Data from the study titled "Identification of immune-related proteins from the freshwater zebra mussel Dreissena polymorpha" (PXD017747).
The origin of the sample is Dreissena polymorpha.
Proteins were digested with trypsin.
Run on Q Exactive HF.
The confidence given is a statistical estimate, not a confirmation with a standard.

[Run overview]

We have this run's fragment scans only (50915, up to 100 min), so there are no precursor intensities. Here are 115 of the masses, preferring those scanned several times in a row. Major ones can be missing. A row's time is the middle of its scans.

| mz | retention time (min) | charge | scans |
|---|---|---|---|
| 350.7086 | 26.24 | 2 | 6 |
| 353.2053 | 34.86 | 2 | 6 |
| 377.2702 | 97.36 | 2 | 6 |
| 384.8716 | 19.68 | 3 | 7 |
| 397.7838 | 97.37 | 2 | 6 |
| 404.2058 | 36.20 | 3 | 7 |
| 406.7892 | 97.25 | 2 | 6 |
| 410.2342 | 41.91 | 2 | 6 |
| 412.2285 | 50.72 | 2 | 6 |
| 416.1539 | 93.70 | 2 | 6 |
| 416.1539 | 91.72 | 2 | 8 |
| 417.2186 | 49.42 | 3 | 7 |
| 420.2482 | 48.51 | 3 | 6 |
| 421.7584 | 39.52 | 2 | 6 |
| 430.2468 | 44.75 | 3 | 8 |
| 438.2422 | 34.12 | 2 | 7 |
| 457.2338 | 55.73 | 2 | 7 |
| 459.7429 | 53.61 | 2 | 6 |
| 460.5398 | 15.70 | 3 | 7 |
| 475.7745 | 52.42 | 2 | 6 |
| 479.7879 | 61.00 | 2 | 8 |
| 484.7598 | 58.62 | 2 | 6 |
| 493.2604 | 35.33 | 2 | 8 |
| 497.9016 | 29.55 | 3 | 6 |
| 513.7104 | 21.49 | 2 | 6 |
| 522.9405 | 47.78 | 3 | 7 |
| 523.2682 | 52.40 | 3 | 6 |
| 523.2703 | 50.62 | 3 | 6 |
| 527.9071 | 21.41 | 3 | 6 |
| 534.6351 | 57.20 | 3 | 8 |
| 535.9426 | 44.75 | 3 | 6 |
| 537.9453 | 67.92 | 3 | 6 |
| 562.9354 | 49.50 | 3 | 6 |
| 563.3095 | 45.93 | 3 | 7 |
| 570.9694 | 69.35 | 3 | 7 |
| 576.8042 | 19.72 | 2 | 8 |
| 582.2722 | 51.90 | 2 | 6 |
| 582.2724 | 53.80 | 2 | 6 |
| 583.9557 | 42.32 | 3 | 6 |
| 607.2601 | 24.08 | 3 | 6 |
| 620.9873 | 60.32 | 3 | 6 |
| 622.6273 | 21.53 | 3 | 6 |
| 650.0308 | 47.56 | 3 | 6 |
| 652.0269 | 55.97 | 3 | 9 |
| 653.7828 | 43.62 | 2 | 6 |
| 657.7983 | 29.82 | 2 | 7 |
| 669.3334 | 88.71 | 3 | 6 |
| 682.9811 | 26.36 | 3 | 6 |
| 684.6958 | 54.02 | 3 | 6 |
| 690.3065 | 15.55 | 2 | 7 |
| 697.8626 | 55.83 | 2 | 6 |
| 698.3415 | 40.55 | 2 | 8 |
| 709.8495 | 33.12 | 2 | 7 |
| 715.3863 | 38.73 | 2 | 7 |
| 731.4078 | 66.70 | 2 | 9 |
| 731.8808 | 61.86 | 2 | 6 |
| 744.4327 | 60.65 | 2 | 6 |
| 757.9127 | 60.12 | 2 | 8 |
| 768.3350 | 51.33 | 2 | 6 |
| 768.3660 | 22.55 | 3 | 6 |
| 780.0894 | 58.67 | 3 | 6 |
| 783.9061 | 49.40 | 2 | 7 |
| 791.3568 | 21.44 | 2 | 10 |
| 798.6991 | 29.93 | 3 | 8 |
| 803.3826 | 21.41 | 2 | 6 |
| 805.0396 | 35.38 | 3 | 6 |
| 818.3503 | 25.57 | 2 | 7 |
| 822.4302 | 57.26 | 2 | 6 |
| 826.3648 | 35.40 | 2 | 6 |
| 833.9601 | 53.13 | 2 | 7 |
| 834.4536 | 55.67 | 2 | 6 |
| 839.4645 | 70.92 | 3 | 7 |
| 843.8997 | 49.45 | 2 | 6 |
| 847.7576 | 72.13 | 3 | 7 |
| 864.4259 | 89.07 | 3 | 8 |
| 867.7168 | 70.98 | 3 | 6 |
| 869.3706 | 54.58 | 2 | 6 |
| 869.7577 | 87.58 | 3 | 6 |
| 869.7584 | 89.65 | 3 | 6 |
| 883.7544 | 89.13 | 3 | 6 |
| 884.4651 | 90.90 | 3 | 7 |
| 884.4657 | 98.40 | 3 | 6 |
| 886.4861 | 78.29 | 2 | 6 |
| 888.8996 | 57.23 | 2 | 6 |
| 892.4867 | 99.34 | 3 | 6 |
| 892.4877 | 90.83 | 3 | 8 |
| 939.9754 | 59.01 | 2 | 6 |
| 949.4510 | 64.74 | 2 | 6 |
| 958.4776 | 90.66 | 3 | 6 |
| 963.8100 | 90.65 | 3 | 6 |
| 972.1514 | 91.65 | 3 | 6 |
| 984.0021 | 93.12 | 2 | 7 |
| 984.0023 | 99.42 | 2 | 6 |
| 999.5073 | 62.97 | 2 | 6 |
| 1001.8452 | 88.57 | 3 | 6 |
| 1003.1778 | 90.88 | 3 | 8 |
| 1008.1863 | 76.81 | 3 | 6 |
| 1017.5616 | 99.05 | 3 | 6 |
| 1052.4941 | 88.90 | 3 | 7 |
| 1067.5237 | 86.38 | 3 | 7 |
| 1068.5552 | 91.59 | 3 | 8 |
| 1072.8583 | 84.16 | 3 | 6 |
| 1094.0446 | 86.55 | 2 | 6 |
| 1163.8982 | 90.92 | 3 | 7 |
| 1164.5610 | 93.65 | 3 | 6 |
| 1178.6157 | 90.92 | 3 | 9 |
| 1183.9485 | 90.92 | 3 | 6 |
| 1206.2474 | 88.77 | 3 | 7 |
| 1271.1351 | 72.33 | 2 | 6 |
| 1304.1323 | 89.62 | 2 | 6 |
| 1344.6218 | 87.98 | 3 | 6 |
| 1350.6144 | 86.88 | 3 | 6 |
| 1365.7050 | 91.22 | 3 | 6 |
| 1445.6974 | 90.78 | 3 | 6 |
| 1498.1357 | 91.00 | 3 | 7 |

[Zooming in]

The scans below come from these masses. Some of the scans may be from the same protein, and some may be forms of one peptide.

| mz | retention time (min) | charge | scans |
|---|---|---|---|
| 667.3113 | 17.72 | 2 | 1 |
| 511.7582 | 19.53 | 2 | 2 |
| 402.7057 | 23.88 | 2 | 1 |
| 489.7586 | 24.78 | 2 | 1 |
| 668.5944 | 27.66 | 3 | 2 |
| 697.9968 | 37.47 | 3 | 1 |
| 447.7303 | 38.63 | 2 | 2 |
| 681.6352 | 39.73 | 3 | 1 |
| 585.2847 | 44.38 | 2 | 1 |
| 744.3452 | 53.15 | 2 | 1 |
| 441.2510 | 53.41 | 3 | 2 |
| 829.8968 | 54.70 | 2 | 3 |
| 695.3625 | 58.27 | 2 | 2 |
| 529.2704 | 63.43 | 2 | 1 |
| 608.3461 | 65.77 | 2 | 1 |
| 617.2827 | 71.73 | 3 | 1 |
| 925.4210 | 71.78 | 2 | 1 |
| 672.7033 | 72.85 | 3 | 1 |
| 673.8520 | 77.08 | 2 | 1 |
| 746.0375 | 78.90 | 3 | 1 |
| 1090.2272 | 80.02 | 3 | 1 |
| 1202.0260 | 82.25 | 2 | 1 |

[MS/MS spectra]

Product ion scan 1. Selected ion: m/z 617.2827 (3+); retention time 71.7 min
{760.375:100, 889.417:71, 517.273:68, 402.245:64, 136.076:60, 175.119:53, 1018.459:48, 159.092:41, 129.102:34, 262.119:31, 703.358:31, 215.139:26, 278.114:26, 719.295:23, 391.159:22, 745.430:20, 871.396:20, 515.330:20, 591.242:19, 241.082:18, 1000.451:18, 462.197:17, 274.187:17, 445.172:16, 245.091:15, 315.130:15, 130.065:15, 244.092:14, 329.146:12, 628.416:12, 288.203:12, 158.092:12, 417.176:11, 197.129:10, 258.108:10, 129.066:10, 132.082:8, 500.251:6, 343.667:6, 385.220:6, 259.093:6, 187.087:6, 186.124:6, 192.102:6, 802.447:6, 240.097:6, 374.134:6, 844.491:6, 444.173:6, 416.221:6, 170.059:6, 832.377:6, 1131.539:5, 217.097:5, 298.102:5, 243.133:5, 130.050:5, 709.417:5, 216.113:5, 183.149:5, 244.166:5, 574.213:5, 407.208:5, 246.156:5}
Matched peaks:
175.119,y1
288.203,y2
402.245,y3
517.273,y4
703.358,y5
760.375,y6
889.417,y7
1018.459,y8
1131.539,y9
262.119,b2
391.159,b3
462.197,b4
591.242,b5
719.295,b6
832.377,b7
158.092,y1-NH3
385.220,y3-NH3
500.251,y4-NH3
343.667,y5-NH3^2
871.396,y7-H2O
1000.451,y8-H2O
245.091,b2-NH3
374.134,b3-NH3
445.172,b4-NH3
574.213,b5-NH3
215.139,int IE-CO
240.097,int EQ-H2O
241.082,int EE-H2O
243.133,int IE
244.092,int NE
258.108,int EQ
259.093,int EE
315.130,int NEA
329.146,int AEQ
444.173,int NEAE
159.092,immonium W
ID: FNEAEQIEEGWDNIR [confident]

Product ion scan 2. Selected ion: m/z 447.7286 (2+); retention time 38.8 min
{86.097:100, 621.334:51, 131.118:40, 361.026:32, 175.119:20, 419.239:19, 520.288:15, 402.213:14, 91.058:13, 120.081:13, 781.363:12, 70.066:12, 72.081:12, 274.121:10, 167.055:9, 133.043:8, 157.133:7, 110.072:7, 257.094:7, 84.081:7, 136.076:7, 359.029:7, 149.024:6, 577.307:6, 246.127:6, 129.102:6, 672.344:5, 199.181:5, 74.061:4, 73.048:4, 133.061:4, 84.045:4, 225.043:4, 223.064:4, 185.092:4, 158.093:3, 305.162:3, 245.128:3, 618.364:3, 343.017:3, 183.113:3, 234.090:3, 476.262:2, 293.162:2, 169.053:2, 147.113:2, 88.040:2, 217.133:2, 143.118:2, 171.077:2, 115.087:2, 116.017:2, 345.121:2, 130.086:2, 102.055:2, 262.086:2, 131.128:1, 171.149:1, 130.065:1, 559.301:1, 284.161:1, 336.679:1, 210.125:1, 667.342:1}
Matched peaks:
175.119,y1
419.239,y3
520.288,y4
621.334,y5
781.363,y6
274.121,b2
158.093,y1-NH3
305.162,y2-NH3
402.213,y3-NH3
246.127,a2
217.133,int PF-CO
234.090,int C[+57.0215]T-CO
245.128,int PF
262.086,int C[+57.0215]T
70.066,immonium P
74.061,immonium T
86.097,immonium L/I
120.081,immonium F
133.043,immonium C(cam)
ID: LC[+57.0215]TTPFR [confident]

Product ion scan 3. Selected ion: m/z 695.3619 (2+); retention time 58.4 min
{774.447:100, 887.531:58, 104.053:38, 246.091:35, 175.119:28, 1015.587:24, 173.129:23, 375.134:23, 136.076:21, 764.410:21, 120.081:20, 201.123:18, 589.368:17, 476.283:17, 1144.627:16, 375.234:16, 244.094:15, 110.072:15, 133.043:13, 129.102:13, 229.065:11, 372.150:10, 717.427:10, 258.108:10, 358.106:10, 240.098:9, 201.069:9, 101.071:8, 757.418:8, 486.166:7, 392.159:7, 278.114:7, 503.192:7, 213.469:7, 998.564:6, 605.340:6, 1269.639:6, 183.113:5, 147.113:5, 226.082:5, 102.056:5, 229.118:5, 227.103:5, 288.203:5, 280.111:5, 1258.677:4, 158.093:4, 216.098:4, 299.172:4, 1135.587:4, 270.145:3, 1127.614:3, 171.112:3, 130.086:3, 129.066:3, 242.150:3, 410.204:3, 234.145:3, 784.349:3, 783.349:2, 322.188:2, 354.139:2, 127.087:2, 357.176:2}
Matched peaks:
175.119,y1
288.203,y2
375.234,y3
476.283,y4
589.368,y5
717.427,y6
774.447,y7
887.531,y8
1015.587,y9
1144.627,y10
1258.677,y11
246.091,b2
375.134,b3
503.192,b4
158.093,y1-NH3
757.418,y7-NH3
998.564,y9-NH3
1127.614,y10-NH3
229.065,b2-NH3
358.106,b3-NH3
486.166,b4-NH3
783.349,b7-H2O
171.112,int LG
173.129,int SL-CO
183.113,int SL-H2O
201.123,int SL
216.098,int NE-CO
226.082,int NE-H2O
240.098,int EQ-H2O
242.150,int QL
244.094,int NE
258.108,int EQ
299.172,int QLG
354.139,int NEQ-H2O
372.150,int NEQ
101.071,immonium Q
102.056,immonium E
104.053,immonium M
784.349,b7-H2O+i
ID: MNEQLGQLTSLR [confident]

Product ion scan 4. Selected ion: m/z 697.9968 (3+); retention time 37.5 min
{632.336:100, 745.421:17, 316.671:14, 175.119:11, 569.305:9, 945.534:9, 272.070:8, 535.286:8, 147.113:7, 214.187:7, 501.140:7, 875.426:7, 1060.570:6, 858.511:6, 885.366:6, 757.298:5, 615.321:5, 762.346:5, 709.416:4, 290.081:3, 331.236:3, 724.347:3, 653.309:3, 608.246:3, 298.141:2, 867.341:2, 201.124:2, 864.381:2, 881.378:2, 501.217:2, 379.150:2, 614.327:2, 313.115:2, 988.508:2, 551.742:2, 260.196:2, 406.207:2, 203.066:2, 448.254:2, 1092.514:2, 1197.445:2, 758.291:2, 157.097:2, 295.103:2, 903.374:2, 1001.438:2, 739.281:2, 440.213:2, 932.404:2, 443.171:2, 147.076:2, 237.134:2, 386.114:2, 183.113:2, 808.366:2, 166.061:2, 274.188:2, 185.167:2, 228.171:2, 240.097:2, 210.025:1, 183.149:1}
Matched peaks: no ion series assigned
ID: no peptide assigned

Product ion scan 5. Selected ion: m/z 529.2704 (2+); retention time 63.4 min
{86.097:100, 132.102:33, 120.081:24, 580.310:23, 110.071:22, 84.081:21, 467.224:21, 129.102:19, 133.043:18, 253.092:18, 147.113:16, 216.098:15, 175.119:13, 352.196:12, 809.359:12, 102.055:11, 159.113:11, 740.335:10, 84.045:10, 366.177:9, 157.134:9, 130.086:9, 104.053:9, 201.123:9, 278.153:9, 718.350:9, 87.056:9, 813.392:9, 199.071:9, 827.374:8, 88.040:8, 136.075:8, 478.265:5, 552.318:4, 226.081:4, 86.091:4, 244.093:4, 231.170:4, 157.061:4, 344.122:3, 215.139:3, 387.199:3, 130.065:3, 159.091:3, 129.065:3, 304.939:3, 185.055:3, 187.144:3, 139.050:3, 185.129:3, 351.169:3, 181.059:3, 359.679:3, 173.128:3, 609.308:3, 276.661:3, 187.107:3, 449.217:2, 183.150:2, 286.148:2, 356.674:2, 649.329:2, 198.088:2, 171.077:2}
Matched peaks:
132.102,y1
231.170,y2
215.139,b2
352.196,b3
467.224,b4
580.310,b5
740.335,b6
827.374,b7
449.217,b4-H2O
809.359,b7-H2O
187.144,a2
552.318,a5
159.113,int SV-CO
187.107,int SV
253.092,int HD
366.177,int LHD
86.097,immonium L/I
88.040,immonium D
110.071,immonium H
133.043,immonium C(cam)
ID: TLHDLC[+57.0215]SVL [confident]

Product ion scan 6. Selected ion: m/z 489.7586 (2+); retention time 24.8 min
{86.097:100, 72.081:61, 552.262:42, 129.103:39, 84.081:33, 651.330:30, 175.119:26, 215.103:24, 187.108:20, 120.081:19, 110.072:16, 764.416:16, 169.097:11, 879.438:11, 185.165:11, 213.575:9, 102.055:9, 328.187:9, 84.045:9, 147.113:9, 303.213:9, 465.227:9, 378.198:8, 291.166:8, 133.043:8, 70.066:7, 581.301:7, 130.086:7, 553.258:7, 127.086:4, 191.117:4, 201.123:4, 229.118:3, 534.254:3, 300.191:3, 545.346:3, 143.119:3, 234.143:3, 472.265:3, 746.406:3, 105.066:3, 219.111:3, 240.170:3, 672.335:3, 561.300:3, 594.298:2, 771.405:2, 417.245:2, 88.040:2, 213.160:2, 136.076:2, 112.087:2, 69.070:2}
Matched peaks:
147.113,y1
234.143,y2
291.166,y3
378.198,y4
465.227,y5
552.262,y6
651.330,y7
764.416,y8
879.438,y9
215.103,b2
328.187,b3
129.103,y1-H2O
130.086,y1-NH3
534.254,y6-H2O
746.406,y8-H2O
187.108,a2
300.191,a3
185.165,int IV-CO
201.123,int DI-CO
213.160,int IV
229.118,int DI
72.081,immonium V
84.081,immonium K-NH3
86.097,immonium L/I
88.040,immonium D
ID: VDIVSSSGSK [confident]

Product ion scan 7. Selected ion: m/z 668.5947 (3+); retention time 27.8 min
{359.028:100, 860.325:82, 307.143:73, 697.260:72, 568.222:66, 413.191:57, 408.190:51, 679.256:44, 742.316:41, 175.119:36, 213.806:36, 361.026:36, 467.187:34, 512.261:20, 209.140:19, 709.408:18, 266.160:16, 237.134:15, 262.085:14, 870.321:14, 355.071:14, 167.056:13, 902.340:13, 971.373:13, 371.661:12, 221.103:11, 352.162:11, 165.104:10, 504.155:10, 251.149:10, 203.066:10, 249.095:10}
Matched peaks:
307.143,y2
408.190,y3
568.222,y4
697.260,y5
860.325,y6
413.191,b3
512.261,b4
742.316,b6
371.661,b6^2
902.340,b7
679.256,y5-H2O
209.140,int HV-CO
237.134,int HV
262.085,int C[+57.0215]T
352.162,int HVD
467.187,int HVDD
ID: FQHVDDC[+57.0215]NQYEC[+57.0215]TC[+57.0215]K [confident]

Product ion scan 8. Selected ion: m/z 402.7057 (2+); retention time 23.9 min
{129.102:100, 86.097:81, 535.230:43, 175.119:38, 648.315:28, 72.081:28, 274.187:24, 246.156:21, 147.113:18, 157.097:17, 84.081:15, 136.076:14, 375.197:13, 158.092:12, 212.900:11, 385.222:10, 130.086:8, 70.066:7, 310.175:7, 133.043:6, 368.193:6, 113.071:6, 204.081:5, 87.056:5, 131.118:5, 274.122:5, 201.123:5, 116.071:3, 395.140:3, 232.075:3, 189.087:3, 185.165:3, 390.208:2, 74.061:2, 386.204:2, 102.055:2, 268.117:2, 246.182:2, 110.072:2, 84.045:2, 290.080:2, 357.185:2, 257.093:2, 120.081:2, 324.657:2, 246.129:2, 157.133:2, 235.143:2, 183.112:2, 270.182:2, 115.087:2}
Matched peaks:
175.119,y1
246.156,y2
375.197,y3
535.230,y4
268.117,y4^2
648.315,y5
324.657,y5^2
157.097,b2
270.182,b3
158.092,y1-NH3
357.185,y3-H2O
129.102,a2
246.129,int LC[+57.0215]-CO
274.122,int LC[+57.0215]
290.080,int C[+57.0215]E
72.081,immonium V
84.045,immonium E-H2O
86.097,immonium L/I
102.055,immonium E
133.043,immonium C(cam)
ID: GVLC[+57.0215]EAR [confident]

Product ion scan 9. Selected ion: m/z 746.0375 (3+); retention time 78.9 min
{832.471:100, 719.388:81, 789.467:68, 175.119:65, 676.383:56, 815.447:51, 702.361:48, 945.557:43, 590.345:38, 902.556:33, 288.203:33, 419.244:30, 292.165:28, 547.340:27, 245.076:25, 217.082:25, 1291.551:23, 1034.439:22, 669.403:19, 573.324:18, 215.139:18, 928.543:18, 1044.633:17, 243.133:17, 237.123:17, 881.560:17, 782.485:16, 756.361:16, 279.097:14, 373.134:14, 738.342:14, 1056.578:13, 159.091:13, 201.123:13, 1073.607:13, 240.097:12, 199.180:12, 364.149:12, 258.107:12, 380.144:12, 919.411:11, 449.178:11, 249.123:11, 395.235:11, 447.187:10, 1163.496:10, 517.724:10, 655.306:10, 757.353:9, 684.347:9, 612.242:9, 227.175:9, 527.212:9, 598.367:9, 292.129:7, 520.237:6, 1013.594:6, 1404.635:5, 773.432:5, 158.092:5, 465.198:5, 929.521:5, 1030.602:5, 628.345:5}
Matched peaks:
175.119,y1
288.203,y2
419.244,y3
590.345,y4
719.388,y5
832.471,y6
945.557,y7
1073.607,y8
292.165,b2
655.306,b5
756.361,b6
919.411,b7
1034.439,b8
517.724,b8^2
1163.496,b9
1291.551,b10
1404.635,b11
158.092,y1-NH3
573.324,y4-NH3
702.361,y5-NH3
815.447,y6-NH3
1056.578,y8-NH3
738.342,b6-H2O
199.180,int LL-CO
215.139,int LE-CO
217.082,int SE
227.175,int LL
240.097,int EQ-H2O
243.133,int LE
245.076,int DE
249.123,int FT
258.107,int EQ
279.097,int YD
364.149,int SEF
373.134,int DEQ
380.144,int TYD
465.198,int SEFT
527.212,int FTYD
ID: YKSEFTYDEQLLEK[+43.0058]MIR [fairly confident]

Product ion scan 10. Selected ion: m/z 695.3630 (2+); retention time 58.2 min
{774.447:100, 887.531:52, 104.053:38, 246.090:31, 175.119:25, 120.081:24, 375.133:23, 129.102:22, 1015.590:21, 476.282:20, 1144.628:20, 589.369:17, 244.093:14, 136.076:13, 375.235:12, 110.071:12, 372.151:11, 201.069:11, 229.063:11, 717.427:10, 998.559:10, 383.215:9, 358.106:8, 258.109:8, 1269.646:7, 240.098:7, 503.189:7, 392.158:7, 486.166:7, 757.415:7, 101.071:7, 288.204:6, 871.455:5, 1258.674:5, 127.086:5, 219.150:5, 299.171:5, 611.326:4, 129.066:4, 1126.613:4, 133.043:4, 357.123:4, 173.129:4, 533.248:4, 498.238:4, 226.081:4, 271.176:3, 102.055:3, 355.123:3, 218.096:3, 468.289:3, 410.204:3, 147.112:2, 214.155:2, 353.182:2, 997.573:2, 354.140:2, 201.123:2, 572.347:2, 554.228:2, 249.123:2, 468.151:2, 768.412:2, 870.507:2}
The same precursor as scan 3 and at about the same time. The peaks in common include that scan's y4, y5, y6, y7, y8, y9, y10 and y11.
Matched peaks:
175.119,y1
288.204,y2
375.235,y3
476.282,y4
589.369,y5
717.427,y6
774.447,y7
887.531,y8
1015.590,y9
1144.628,y10
1258.674,y11
246.090,b2
375.133,b3
503.189,b4
271.176,y2-NH3
757.415,y7-NH3
870.507,y8-NH3
997.573,y9-H2O
998.559,y9-NH3
1126.613,y10-H2O
229.063,b2-NH3
357.123,b3-H2O
358.106,b3-NH3
486.166,b4-NH3
218.096,a2
173.129,int SL-CO
201.123,int SL
226.081,int NE-H2O
240.098,int EQ-H2O
244.093,int NE
258.109,int EQ
299.171,int QLG
354.140,int NEQ-H2O
372.151,int NEQ
101.071,immonium Q
102.055,immonium E
104.053,immonium M
ID: MNEQLGQLTSLR [confident]

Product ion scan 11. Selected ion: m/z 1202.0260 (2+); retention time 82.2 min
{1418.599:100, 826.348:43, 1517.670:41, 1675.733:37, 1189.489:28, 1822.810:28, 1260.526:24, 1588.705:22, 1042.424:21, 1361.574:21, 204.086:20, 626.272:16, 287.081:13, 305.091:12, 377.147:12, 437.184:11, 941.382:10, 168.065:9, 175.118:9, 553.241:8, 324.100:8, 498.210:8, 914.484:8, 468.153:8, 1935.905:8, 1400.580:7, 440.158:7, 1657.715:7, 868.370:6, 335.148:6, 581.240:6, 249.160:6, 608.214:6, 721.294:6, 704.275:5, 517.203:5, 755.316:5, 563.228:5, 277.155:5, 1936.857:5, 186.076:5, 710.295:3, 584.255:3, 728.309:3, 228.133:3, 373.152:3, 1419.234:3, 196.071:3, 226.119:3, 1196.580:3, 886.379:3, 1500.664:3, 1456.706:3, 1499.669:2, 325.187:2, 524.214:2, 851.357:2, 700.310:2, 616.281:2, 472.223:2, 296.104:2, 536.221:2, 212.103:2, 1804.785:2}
Matched peaks:
175.118,y1
335.148,y2
498.210,y3
626.272,y4
755.316,y5
826.348,y6
941.382,y7
1042.424,y8
1189.489,y9
1260.526,y10
1361.574,y11
1418.599,y12
1517.670,y13
1588.705,y14
1675.733,y15
1822.810,y16
1935.905,y17
305.091,b3
468.153,b4
581.240,b5
728.309,b6
886.379,b8
1400.580,y12-H2O
1499.669,y13-H2O
1500.664,y13-NH3
1657.715,y15-H2O
1804.785,y16-H2O
287.081,b3-H2O
563.228,b5-H2O
710.295,b6-H2O
868.370,b8-H2O
440.158,a4
553.241,a5
700.310,a6
228.133,int AVG
249.160,int YL-CO
277.155,int YL
296.104,int C[+57.0215]Y-CO
324.100,int C[+57.0215]Y
437.184,int C[+57.0215]YL
524.214,int SC[+57.0215]YL
584.255,int C[+57.0215]YLF
ID: GSC[+57.0215]YLFSAVGTAFTDAEQYC[+57.0215]R [confident]

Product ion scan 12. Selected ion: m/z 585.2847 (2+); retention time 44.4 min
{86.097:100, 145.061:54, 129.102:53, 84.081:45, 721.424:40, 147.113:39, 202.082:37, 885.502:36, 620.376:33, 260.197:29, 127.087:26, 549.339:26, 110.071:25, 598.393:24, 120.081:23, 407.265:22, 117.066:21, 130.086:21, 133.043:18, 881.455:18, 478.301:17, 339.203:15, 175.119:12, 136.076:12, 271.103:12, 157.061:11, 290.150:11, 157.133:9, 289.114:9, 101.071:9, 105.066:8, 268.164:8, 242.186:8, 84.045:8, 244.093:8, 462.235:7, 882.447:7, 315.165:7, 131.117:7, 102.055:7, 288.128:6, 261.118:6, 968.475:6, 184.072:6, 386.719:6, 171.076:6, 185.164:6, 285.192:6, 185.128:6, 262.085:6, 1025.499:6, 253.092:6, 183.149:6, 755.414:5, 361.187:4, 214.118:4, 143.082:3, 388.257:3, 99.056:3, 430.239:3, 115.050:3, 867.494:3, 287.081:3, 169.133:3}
Matched peaks:
147.113,y1
260.197,y2
407.265,y3
478.301,y4
549.339,y5
620.376,y6
721.424,y7
881.455,y8
1025.499,y10
145.061,b2
202.082,b3
289.114,b4
129.102,y1-H2O
130.086,y1-NH3
242.186,y2-H2O
184.072,b3-H2O
271.103,b4-H2O
117.066,a2
261.118,a4
115.050,int GG
143.082,int AA
214.118,int AAA
262.085,int C[+57.0215]T
290.150,int AAF
315.165,int TAAA
361.187,int AAAF
84.081,immonium K-NH3
86.097,immonium L/I
120.081,immonium F
133.043,immonium C(cam)
ID: SGGSC[+57.0215]TAAAFLK [confident]

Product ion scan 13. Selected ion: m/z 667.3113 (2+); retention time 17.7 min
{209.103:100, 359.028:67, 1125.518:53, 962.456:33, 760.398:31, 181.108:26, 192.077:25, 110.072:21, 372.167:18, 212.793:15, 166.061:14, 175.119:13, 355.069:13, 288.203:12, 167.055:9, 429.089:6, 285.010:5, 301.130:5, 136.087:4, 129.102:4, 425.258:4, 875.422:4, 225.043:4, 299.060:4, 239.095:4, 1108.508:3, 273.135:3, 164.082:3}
Matched peaks:
175.119,y1
288.203,y2
760.398,y7
875.422,y8
962.456,y9
1125.518,y10
209.103,b2
372.167,b3
181.108,a2
273.135,int HY-CO
301.130,int HY
110.072,immonium H
ID: AHYSDGTQGEIR [confident]

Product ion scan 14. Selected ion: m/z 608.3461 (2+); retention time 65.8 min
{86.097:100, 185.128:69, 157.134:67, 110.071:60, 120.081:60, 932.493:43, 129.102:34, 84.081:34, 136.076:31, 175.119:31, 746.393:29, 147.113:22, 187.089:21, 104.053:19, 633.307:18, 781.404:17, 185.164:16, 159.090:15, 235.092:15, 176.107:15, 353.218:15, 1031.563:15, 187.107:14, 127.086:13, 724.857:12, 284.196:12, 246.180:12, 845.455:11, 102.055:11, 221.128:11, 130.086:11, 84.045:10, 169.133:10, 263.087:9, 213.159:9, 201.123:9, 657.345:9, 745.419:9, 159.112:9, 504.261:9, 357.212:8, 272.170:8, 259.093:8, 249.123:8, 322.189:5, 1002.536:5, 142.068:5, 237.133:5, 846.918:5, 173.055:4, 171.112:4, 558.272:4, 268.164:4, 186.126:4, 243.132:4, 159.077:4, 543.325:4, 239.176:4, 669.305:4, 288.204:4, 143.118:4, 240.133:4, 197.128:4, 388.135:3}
Matched peaks:
147.113,y1
246.180,y2
504.261,y4
633.307,y5
746.393,y6
845.455,y7
932.493,y8
1031.563,y9
185.128,b2
284.196,b3
129.102,y1-H2O
130.086,y1-NH3
357.212,y3-H2O
353.218,b4-H2O
157.134,a2
159.112,int VS-CO
185.164,int LV-CO
187.107,int VS
213.159,int LV
243.132,int IE
259.093,int EE
388.135,int EEE
84.045,immonium E-H2O
84.081,immonium K-NH3
86.097,immonium L/I
102.055,immonium E
ID: ALVSVIEEEVK [confident]

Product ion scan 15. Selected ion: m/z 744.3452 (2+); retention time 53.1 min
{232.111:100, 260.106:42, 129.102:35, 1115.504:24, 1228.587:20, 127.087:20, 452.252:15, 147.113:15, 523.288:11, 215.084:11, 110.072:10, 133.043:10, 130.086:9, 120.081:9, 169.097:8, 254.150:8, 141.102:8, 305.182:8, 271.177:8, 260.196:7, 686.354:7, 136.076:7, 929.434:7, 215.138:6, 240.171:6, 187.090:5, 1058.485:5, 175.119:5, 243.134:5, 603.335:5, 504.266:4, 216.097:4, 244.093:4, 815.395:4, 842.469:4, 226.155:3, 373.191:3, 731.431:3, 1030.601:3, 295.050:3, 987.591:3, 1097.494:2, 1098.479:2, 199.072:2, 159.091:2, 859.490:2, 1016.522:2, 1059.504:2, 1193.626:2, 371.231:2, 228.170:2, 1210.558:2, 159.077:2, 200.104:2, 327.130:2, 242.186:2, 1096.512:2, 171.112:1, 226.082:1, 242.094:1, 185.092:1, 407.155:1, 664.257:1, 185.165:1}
Matched peaks:
147.113,y1
305.182,y3
452.252,y4
523.288,y5
686.354,y6
815.395,y7
929.434,y8
1058.485,y9
1115.504,y10
1228.587,y11
260.106,b2
373.191,b3
129.102,y1-H2O
130.086,y1-NH3
1097.494,y10-H2O
1098.479,y10-NH3
242.094,b2-H2O
133.043,a1
232.111,a2
159.077,int GT
171.112,int IG
216.097,int EN-CO
226.082,int EN-H2O
244.093,int EN
407.155,int NEY
120.081,immonium F
136.076,immonium Y
ID: C[+57.0215]VIGENEYAFGTK [confident]

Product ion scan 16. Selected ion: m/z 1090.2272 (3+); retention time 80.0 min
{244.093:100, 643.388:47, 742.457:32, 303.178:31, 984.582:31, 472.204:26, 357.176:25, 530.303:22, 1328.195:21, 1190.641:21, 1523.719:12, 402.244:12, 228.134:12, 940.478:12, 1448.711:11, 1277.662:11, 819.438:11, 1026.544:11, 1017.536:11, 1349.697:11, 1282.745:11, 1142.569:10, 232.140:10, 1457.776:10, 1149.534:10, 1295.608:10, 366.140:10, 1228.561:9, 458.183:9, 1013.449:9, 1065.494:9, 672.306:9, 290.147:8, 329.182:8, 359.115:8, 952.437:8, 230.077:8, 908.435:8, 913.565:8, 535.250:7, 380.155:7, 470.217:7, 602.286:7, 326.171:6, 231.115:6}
Matched peaks:
232.140,y2
303.178,y3
402.244,y4
530.303,y5
643.388,y6
742.457,y7
913.565,y8
1349.697,y26^2
244.093,b3
357.176,b4
472.204,b5
329.182,a4
228.134,int QV
470.217,int AHFN
ID: DGAIDVTSSPSAAHFNSLSEGQLAK[+43.0058]VLQVAGR [tentative]

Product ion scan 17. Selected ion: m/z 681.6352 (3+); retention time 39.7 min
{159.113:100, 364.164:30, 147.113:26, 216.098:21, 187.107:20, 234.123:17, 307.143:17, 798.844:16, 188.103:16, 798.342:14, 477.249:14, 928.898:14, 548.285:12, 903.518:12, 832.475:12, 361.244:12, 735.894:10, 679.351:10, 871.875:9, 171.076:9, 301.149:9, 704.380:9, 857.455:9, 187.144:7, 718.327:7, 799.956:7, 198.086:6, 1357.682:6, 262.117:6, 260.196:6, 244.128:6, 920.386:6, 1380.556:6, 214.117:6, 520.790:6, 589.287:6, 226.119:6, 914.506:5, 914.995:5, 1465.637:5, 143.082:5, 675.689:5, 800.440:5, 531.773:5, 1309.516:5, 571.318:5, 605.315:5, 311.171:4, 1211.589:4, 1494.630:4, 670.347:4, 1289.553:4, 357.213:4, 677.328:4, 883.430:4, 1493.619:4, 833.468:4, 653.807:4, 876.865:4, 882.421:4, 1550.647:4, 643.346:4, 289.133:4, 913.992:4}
Matched peaks:
147.113,y1
307.143,y2
364.164,y3
477.249,y4
548.285,y5
677.328,y6
531.773,y9^2
589.287,y10^2
653.807,y11^2
718.327,y12^2
798.342,y13^2
871.875,y14^2
928.898,y15^2
187.107,b2
301.149,b3
289.133,y2-H2O
920.386,y15-NH3^2
159.113,a2
214.117,int VN
234.123,int NF-CO
262.117,int NF
798.844,y13^2+i
ID: SVNFC[+57.0215]EEDRQTEALGC[+57.0215]K [confident]
Likely also present: NTLDKISETHAKVEDTLK (3+), giving b2 216.098, y2 260.196, y3 361.244, y5 605.315, y6 704.380, y7 832.475, y8 903.518

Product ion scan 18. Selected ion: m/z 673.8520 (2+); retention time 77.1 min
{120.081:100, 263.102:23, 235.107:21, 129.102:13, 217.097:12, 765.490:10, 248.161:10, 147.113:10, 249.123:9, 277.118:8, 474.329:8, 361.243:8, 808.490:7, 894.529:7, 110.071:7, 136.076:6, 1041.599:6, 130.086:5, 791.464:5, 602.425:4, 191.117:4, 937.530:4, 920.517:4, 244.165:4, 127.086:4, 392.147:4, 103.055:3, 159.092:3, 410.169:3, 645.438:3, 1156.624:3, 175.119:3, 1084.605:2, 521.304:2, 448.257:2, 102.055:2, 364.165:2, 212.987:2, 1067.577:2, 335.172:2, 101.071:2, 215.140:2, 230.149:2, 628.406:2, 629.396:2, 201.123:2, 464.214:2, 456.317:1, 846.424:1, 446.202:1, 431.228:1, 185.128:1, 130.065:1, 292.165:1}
Matched peaks:
147.113,y1
248.161,y2
361.243,y3
474.329,y4
808.490,y6
937.530,y7
1084.605,y8
263.102,b2
410.169,b3
129.102,y1-H2O
130.086,y1-NH3
230.149,y2-H2O
456.317,y4-H2O
628.406,y5-NH3
791.464,y6-NH3
920.517,y7-NH3
1067.577,y8-NH3
235.107,a2
215.140,int LT
249.123,int FE-CO
277.118,int FE
335.172,int YK[+43.0058]
392.147,int DFE
446.202,int EYK[+43.0058]-H2O
448.257,int YK[+43.0058]L
464.214,int EYK[+43.0058]
102.055,immonium E
120.081,immonium F
136.076,immonium Y
ID: FDFEYK[+43.0058]LLTK [fairly confident]

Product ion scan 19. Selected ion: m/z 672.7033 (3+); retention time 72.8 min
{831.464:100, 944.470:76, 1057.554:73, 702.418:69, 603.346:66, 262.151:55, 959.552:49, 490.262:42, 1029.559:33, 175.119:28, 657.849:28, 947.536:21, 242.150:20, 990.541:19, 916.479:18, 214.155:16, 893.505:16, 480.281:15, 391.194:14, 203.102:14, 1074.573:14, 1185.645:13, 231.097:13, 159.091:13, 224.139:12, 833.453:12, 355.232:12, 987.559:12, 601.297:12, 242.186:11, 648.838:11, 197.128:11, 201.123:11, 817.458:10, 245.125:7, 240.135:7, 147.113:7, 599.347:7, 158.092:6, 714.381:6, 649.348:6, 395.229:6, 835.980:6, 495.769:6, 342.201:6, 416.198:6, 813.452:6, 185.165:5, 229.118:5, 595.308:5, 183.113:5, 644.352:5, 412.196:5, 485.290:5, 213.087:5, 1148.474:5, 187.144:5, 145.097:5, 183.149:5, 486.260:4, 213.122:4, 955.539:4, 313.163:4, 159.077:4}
Matched peaks:
175.119,y1
262.151,y2
391.194,y3
490.262,y4
603.346,y5
702.418,y6
831.464,y7
959.552,y8
480.281,y8^2
893.505,y15^2
231.097,b2
416.198,b7^2
944.470,b8
1057.554,b9
1185.645,b10
657.849,b11^2
813.452,b14^2
158.092,y1-NH3
245.125,y2-NH3
213.087,b2-H2O
648.838,b11-H2O^2
203.102,a2
916.479,a8
1029.559,a9
201.123,int EV-CO
229.118,int EV
242.186,int IK
342.201,int EVL
ID: TEDSRLELIKEVLVESR [confident]

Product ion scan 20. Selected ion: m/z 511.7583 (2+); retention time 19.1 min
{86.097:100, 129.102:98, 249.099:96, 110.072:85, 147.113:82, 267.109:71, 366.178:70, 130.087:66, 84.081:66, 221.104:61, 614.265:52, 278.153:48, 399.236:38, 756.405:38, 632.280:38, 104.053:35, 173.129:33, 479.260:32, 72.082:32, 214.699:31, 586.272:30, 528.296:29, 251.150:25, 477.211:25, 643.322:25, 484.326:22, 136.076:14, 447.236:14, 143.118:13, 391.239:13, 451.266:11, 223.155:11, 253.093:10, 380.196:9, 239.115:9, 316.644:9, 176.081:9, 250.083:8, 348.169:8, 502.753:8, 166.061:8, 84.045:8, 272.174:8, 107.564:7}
Matched peaks:
147.113,y1
278.153,y2
391.239,y3
528.296,y4
643.322,y5
756.405,y6
447.236,y7^2
267.109,b2
380.196,b3
632.280,b5
316.644,b5^2
129.102,y1-H2O
130.087,y1-NH3
249.099,b2-H2O
477.211,b4-H2O
614.265,b5-H2O
239.115,a2
502.753,precursor-H2O^2
223.155,int HI-CO
251.150,int HI
253.093,int DH
366.178,int HID
479.260,int IDHL
84.045,immonium E-H2O
84.081,immonium K-NH3
86.097,immonium L/I
104.053,immonium M
110.072,immonium H
ID: EHIDHLMK [confident]

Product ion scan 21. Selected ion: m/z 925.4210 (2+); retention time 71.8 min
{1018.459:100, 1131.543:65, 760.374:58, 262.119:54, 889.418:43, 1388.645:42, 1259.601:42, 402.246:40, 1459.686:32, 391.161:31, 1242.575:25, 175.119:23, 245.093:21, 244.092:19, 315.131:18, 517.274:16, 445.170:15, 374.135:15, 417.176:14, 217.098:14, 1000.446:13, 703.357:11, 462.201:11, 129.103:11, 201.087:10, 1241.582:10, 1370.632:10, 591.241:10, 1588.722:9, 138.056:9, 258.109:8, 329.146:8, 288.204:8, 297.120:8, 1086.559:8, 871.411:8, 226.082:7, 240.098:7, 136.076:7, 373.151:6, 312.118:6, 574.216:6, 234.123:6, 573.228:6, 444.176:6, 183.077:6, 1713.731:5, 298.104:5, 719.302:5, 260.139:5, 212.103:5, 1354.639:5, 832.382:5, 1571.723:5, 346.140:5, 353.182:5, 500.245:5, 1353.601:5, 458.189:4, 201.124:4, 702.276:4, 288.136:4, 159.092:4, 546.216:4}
The same neutral mass as scan 1, at another charge and at about the same time. Shared peaks include that scan's y2, y3, y4, y5, y6, y7, y8 and y9.
Matched peaks:
175.119,y1
288.204,y2
402.246,y3
517.274,y4
703.357,y5
760.374,y6
889.418,y7
1018.459,y8
1131.543,y9
1259.601,y10
1388.645,y11
1459.686,y12
1588.722,y13
262.119,b2
391.161,b3
462.201,b4
591.241,b5
719.302,b6
832.382,b7
500.245,y4-NH3
871.411,y7-H2O
1000.446,y8-H2O
1241.582,y10-H2O
1242.575,y10-NH3
1370.632,y11-H2O
245.093,b2-NH3
373.151,b3-H2O
374.135,b3-NH3
445.170,b4-NH3
573.228,b5-H2O
574.216,b5-NH3
702.276,b6-NH3
234.123,a2
183.077,int EA-H2O
201.087,int EA
226.082,int NE-H2O
240.098,int EQ-H2O
244.092,int NE
258.109,int EQ
297.120,int NEA-H2O
315.131,int NEA
329.146,int AEQ
444.176,int NEAE
458.189,int EAEQ
159.092,immonium W
ID: FNEAEQIEEGWDNIR [confident]

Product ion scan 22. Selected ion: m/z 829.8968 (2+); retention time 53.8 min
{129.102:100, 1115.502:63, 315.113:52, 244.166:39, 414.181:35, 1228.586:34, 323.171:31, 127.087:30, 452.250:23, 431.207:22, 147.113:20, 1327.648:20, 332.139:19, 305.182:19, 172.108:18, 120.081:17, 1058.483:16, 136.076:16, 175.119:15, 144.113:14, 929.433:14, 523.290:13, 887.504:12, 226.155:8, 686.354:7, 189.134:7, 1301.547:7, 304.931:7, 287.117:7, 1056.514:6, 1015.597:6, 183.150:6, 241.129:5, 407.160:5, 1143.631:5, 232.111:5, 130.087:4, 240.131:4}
Against scan 15, this peptide measures about 171.10 Da heavier. Recurring here: that scan's y3, y4, y5, y6, y8, y9, y10 and y11. Moved by the same mass: that scan's b2 to 431.207 (b3 here).
Matched peaks:
147.113,y1
305.182,y3
452.250,y4
523.290,y5
686.354,y6
929.433,y8
1058.483,y9
1115.502,y10
1228.586,y11
1327.648,y12
332.139,b2
431.207,b3
129.102,y1-H2O
130.087,y1-NH3
315.113,b2-NH3
414.181,b3-NH3
144.113,a1
407.160,int NEY
120.081,immonium F
136.076,immonium Y
ID: K[+43.0058]C[+57.0215]VIGENEYAFGTK [leaning] or [+43.0058]-KC[+57.0215]VIGENEYAFGTK [doubtful]
Positional isomers that this scan does not fully resolve.

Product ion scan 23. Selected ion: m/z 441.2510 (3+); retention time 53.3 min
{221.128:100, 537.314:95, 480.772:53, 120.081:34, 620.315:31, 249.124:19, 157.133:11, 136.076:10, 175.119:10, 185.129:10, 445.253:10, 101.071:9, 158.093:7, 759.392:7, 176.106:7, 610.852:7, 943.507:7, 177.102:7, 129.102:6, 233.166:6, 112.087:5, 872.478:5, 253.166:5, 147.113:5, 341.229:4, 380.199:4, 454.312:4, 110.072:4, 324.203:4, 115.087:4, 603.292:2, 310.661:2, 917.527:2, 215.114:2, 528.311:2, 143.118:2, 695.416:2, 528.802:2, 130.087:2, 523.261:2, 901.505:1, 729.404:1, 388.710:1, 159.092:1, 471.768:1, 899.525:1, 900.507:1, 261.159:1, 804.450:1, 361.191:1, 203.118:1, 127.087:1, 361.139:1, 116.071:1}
Matched peaks:
175.119,y1
523.261,y5
620.315,y6
310.661,y6^2
388.710,y7^2
445.253,y8^2
480.772,y9^2
537.314,y10^2
610.852,y11^2
249.124,b2
158.093,y1-NH3
215.114,y2-NH3
603.292,y6-NH3
759.392,y7-NH3
380.199,y7-NH3^2
872.478,y8-NH3
943.507,y9-NH3
471.768,y9-H2O^2
528.802,y10-NH3^2
221.128,a2
157.133,int IA-CO
185.129,int IA
233.166,int FI-CO
261.159,int FI
341.229,int AIR
454.312,int IAIR
112.087,immonium R-NH3
120.081,immonium F
ID: TFIAIRPSGFGR [confident]

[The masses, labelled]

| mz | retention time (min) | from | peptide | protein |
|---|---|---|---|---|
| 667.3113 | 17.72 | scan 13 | AHYSDGTQGEIR | Opine dehydrogenase domain-containing protein (A0A9D4BGQ0) |
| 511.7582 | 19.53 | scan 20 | EHIDHLMK | C-type lectin domain-containing protein (A0A9D4GEB7) |
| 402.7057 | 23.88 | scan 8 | GVLC[+57.0215]EAR | C-type lectin domain-containing protein (A0A9D4GEB7) |
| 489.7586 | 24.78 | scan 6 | VDIVSSSGSK | Fibrinogen C-terminal domain-containing protein (A0A9D4IGM4) |
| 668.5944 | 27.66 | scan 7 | FQHVDDC[+57.0215]NQYEC[+57.0215]TC[+57.0215]K | Uncharacterized protein (A0A9D4RH80) |
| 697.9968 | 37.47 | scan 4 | unlabelled | - |
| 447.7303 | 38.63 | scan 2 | LC[+57.0215]TTPFR | EGF-like domain-containing protein (A0A9D4FX79) |
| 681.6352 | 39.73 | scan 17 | SVNFC[+57.0215]EEDRQTEALGC[+57.0215]K | Uncharacterized protein (A0A9D4RH80) |
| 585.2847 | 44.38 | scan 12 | SGGSC[+57.0215]TAAAFLK | Cytosol aminopeptidase (A0A9D4IYI9) |
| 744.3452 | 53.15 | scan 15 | C[+57.0215]VIGENEYAFGTK | Uncharacterized protein (A0A9D4RH80) |
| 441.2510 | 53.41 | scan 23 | TFIAIRPSGFGR | Uncharacterized protein (A0A9D4RH80) |
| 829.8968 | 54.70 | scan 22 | K[+43.0058]C[+57.0215]VIGENEYAFGTK (site uncertain) | Uncharacterized protein (A0A9D4RH80) |
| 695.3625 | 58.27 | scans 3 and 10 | MNEQLGQLTSLR | C-type lectin domain-containing protein (A0A9D4GEB7) |
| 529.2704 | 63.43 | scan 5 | TLHDLC[+57.0215]SVL | Opine dehydrogenase domain-containing protein (A0A9D4BGQ0) |
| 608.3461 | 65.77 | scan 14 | ALVSVIEEEVK | Fibrinogen C-terminal domain-containing protein (A0A9D4IGM4) |
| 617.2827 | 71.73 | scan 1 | FNEAEQIEEGWDNIR | Cytosol aminopeptidase (A0A9D4IYI9) |
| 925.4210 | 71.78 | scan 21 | FNEAEQIEEGWDNIR | Cytosol aminopeptidase (A0A9D4IYI9) |
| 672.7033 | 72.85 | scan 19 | TEDSRLELIKEVLVESR | a variant or close relative of C-type lectin domain-containing protein (A0A9D4GEB7) |
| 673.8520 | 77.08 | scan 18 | FDFEYK[+43.0058]LLTK | Uncharacterized protein (A0A9D4LVZ1) |
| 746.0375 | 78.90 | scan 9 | YKSEFTYDEQLLEK[+43.0058]MIR | a variant or close relative of C-type lectin domain-containing protein (A0A9D4GEB7) |
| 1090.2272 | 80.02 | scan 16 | DGAIDVTSSPSAAHFNSLSEGQLAK[+43.0058]VLQVAGR (only a guess) | Cytosol aminopeptidase (A0A9D4IYI9), if the peptide is right |
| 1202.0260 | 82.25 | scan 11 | GSC[+57.0215]YLFSAVGTAFTDAEQYC[+57.0215]R | C-type lectin domain-containing protein (A0A9D4GEB7) |

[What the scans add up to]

- Scans 1, 12 and 21: 2 peptides of Cytosol aminopeptidase (DPMN_167154, A0A9D4IYI9). These scans cover residues 79-93 and 442-453 of its 505 residues. Scan 16 may belong here too.
- Scans 3, 8, 9, 10, 11, 19 and 20: 6 peptides of C-type lectin domain-containing protein (DPMN_142366, A0A9D4GEB7) or of its close relatives.
- Scans 5 and 13: 2 peptides of Opine dehydrogenase domain-containing protein (DPMN_082281, A0A9D4BGQ0). These scans cover residues 57-68 and 392-400 of its 400 residues.
- Scans 6 and 14: 2 peptides of Fibrinogen C-terminal domain-containing protein (DPMN_173084, A0A9D4IGM4). These scans cover residues 195-205 and 403-412 of its 528 residues.
- Scans 7, 15, 17, 22 and 23: 5 peptides of Uncharacterized protein (DPMN_031324, A0A9D4RH80). These scans cover residues 2779-2807, 2853-2864 and 3010-3026 of its 3067 residues.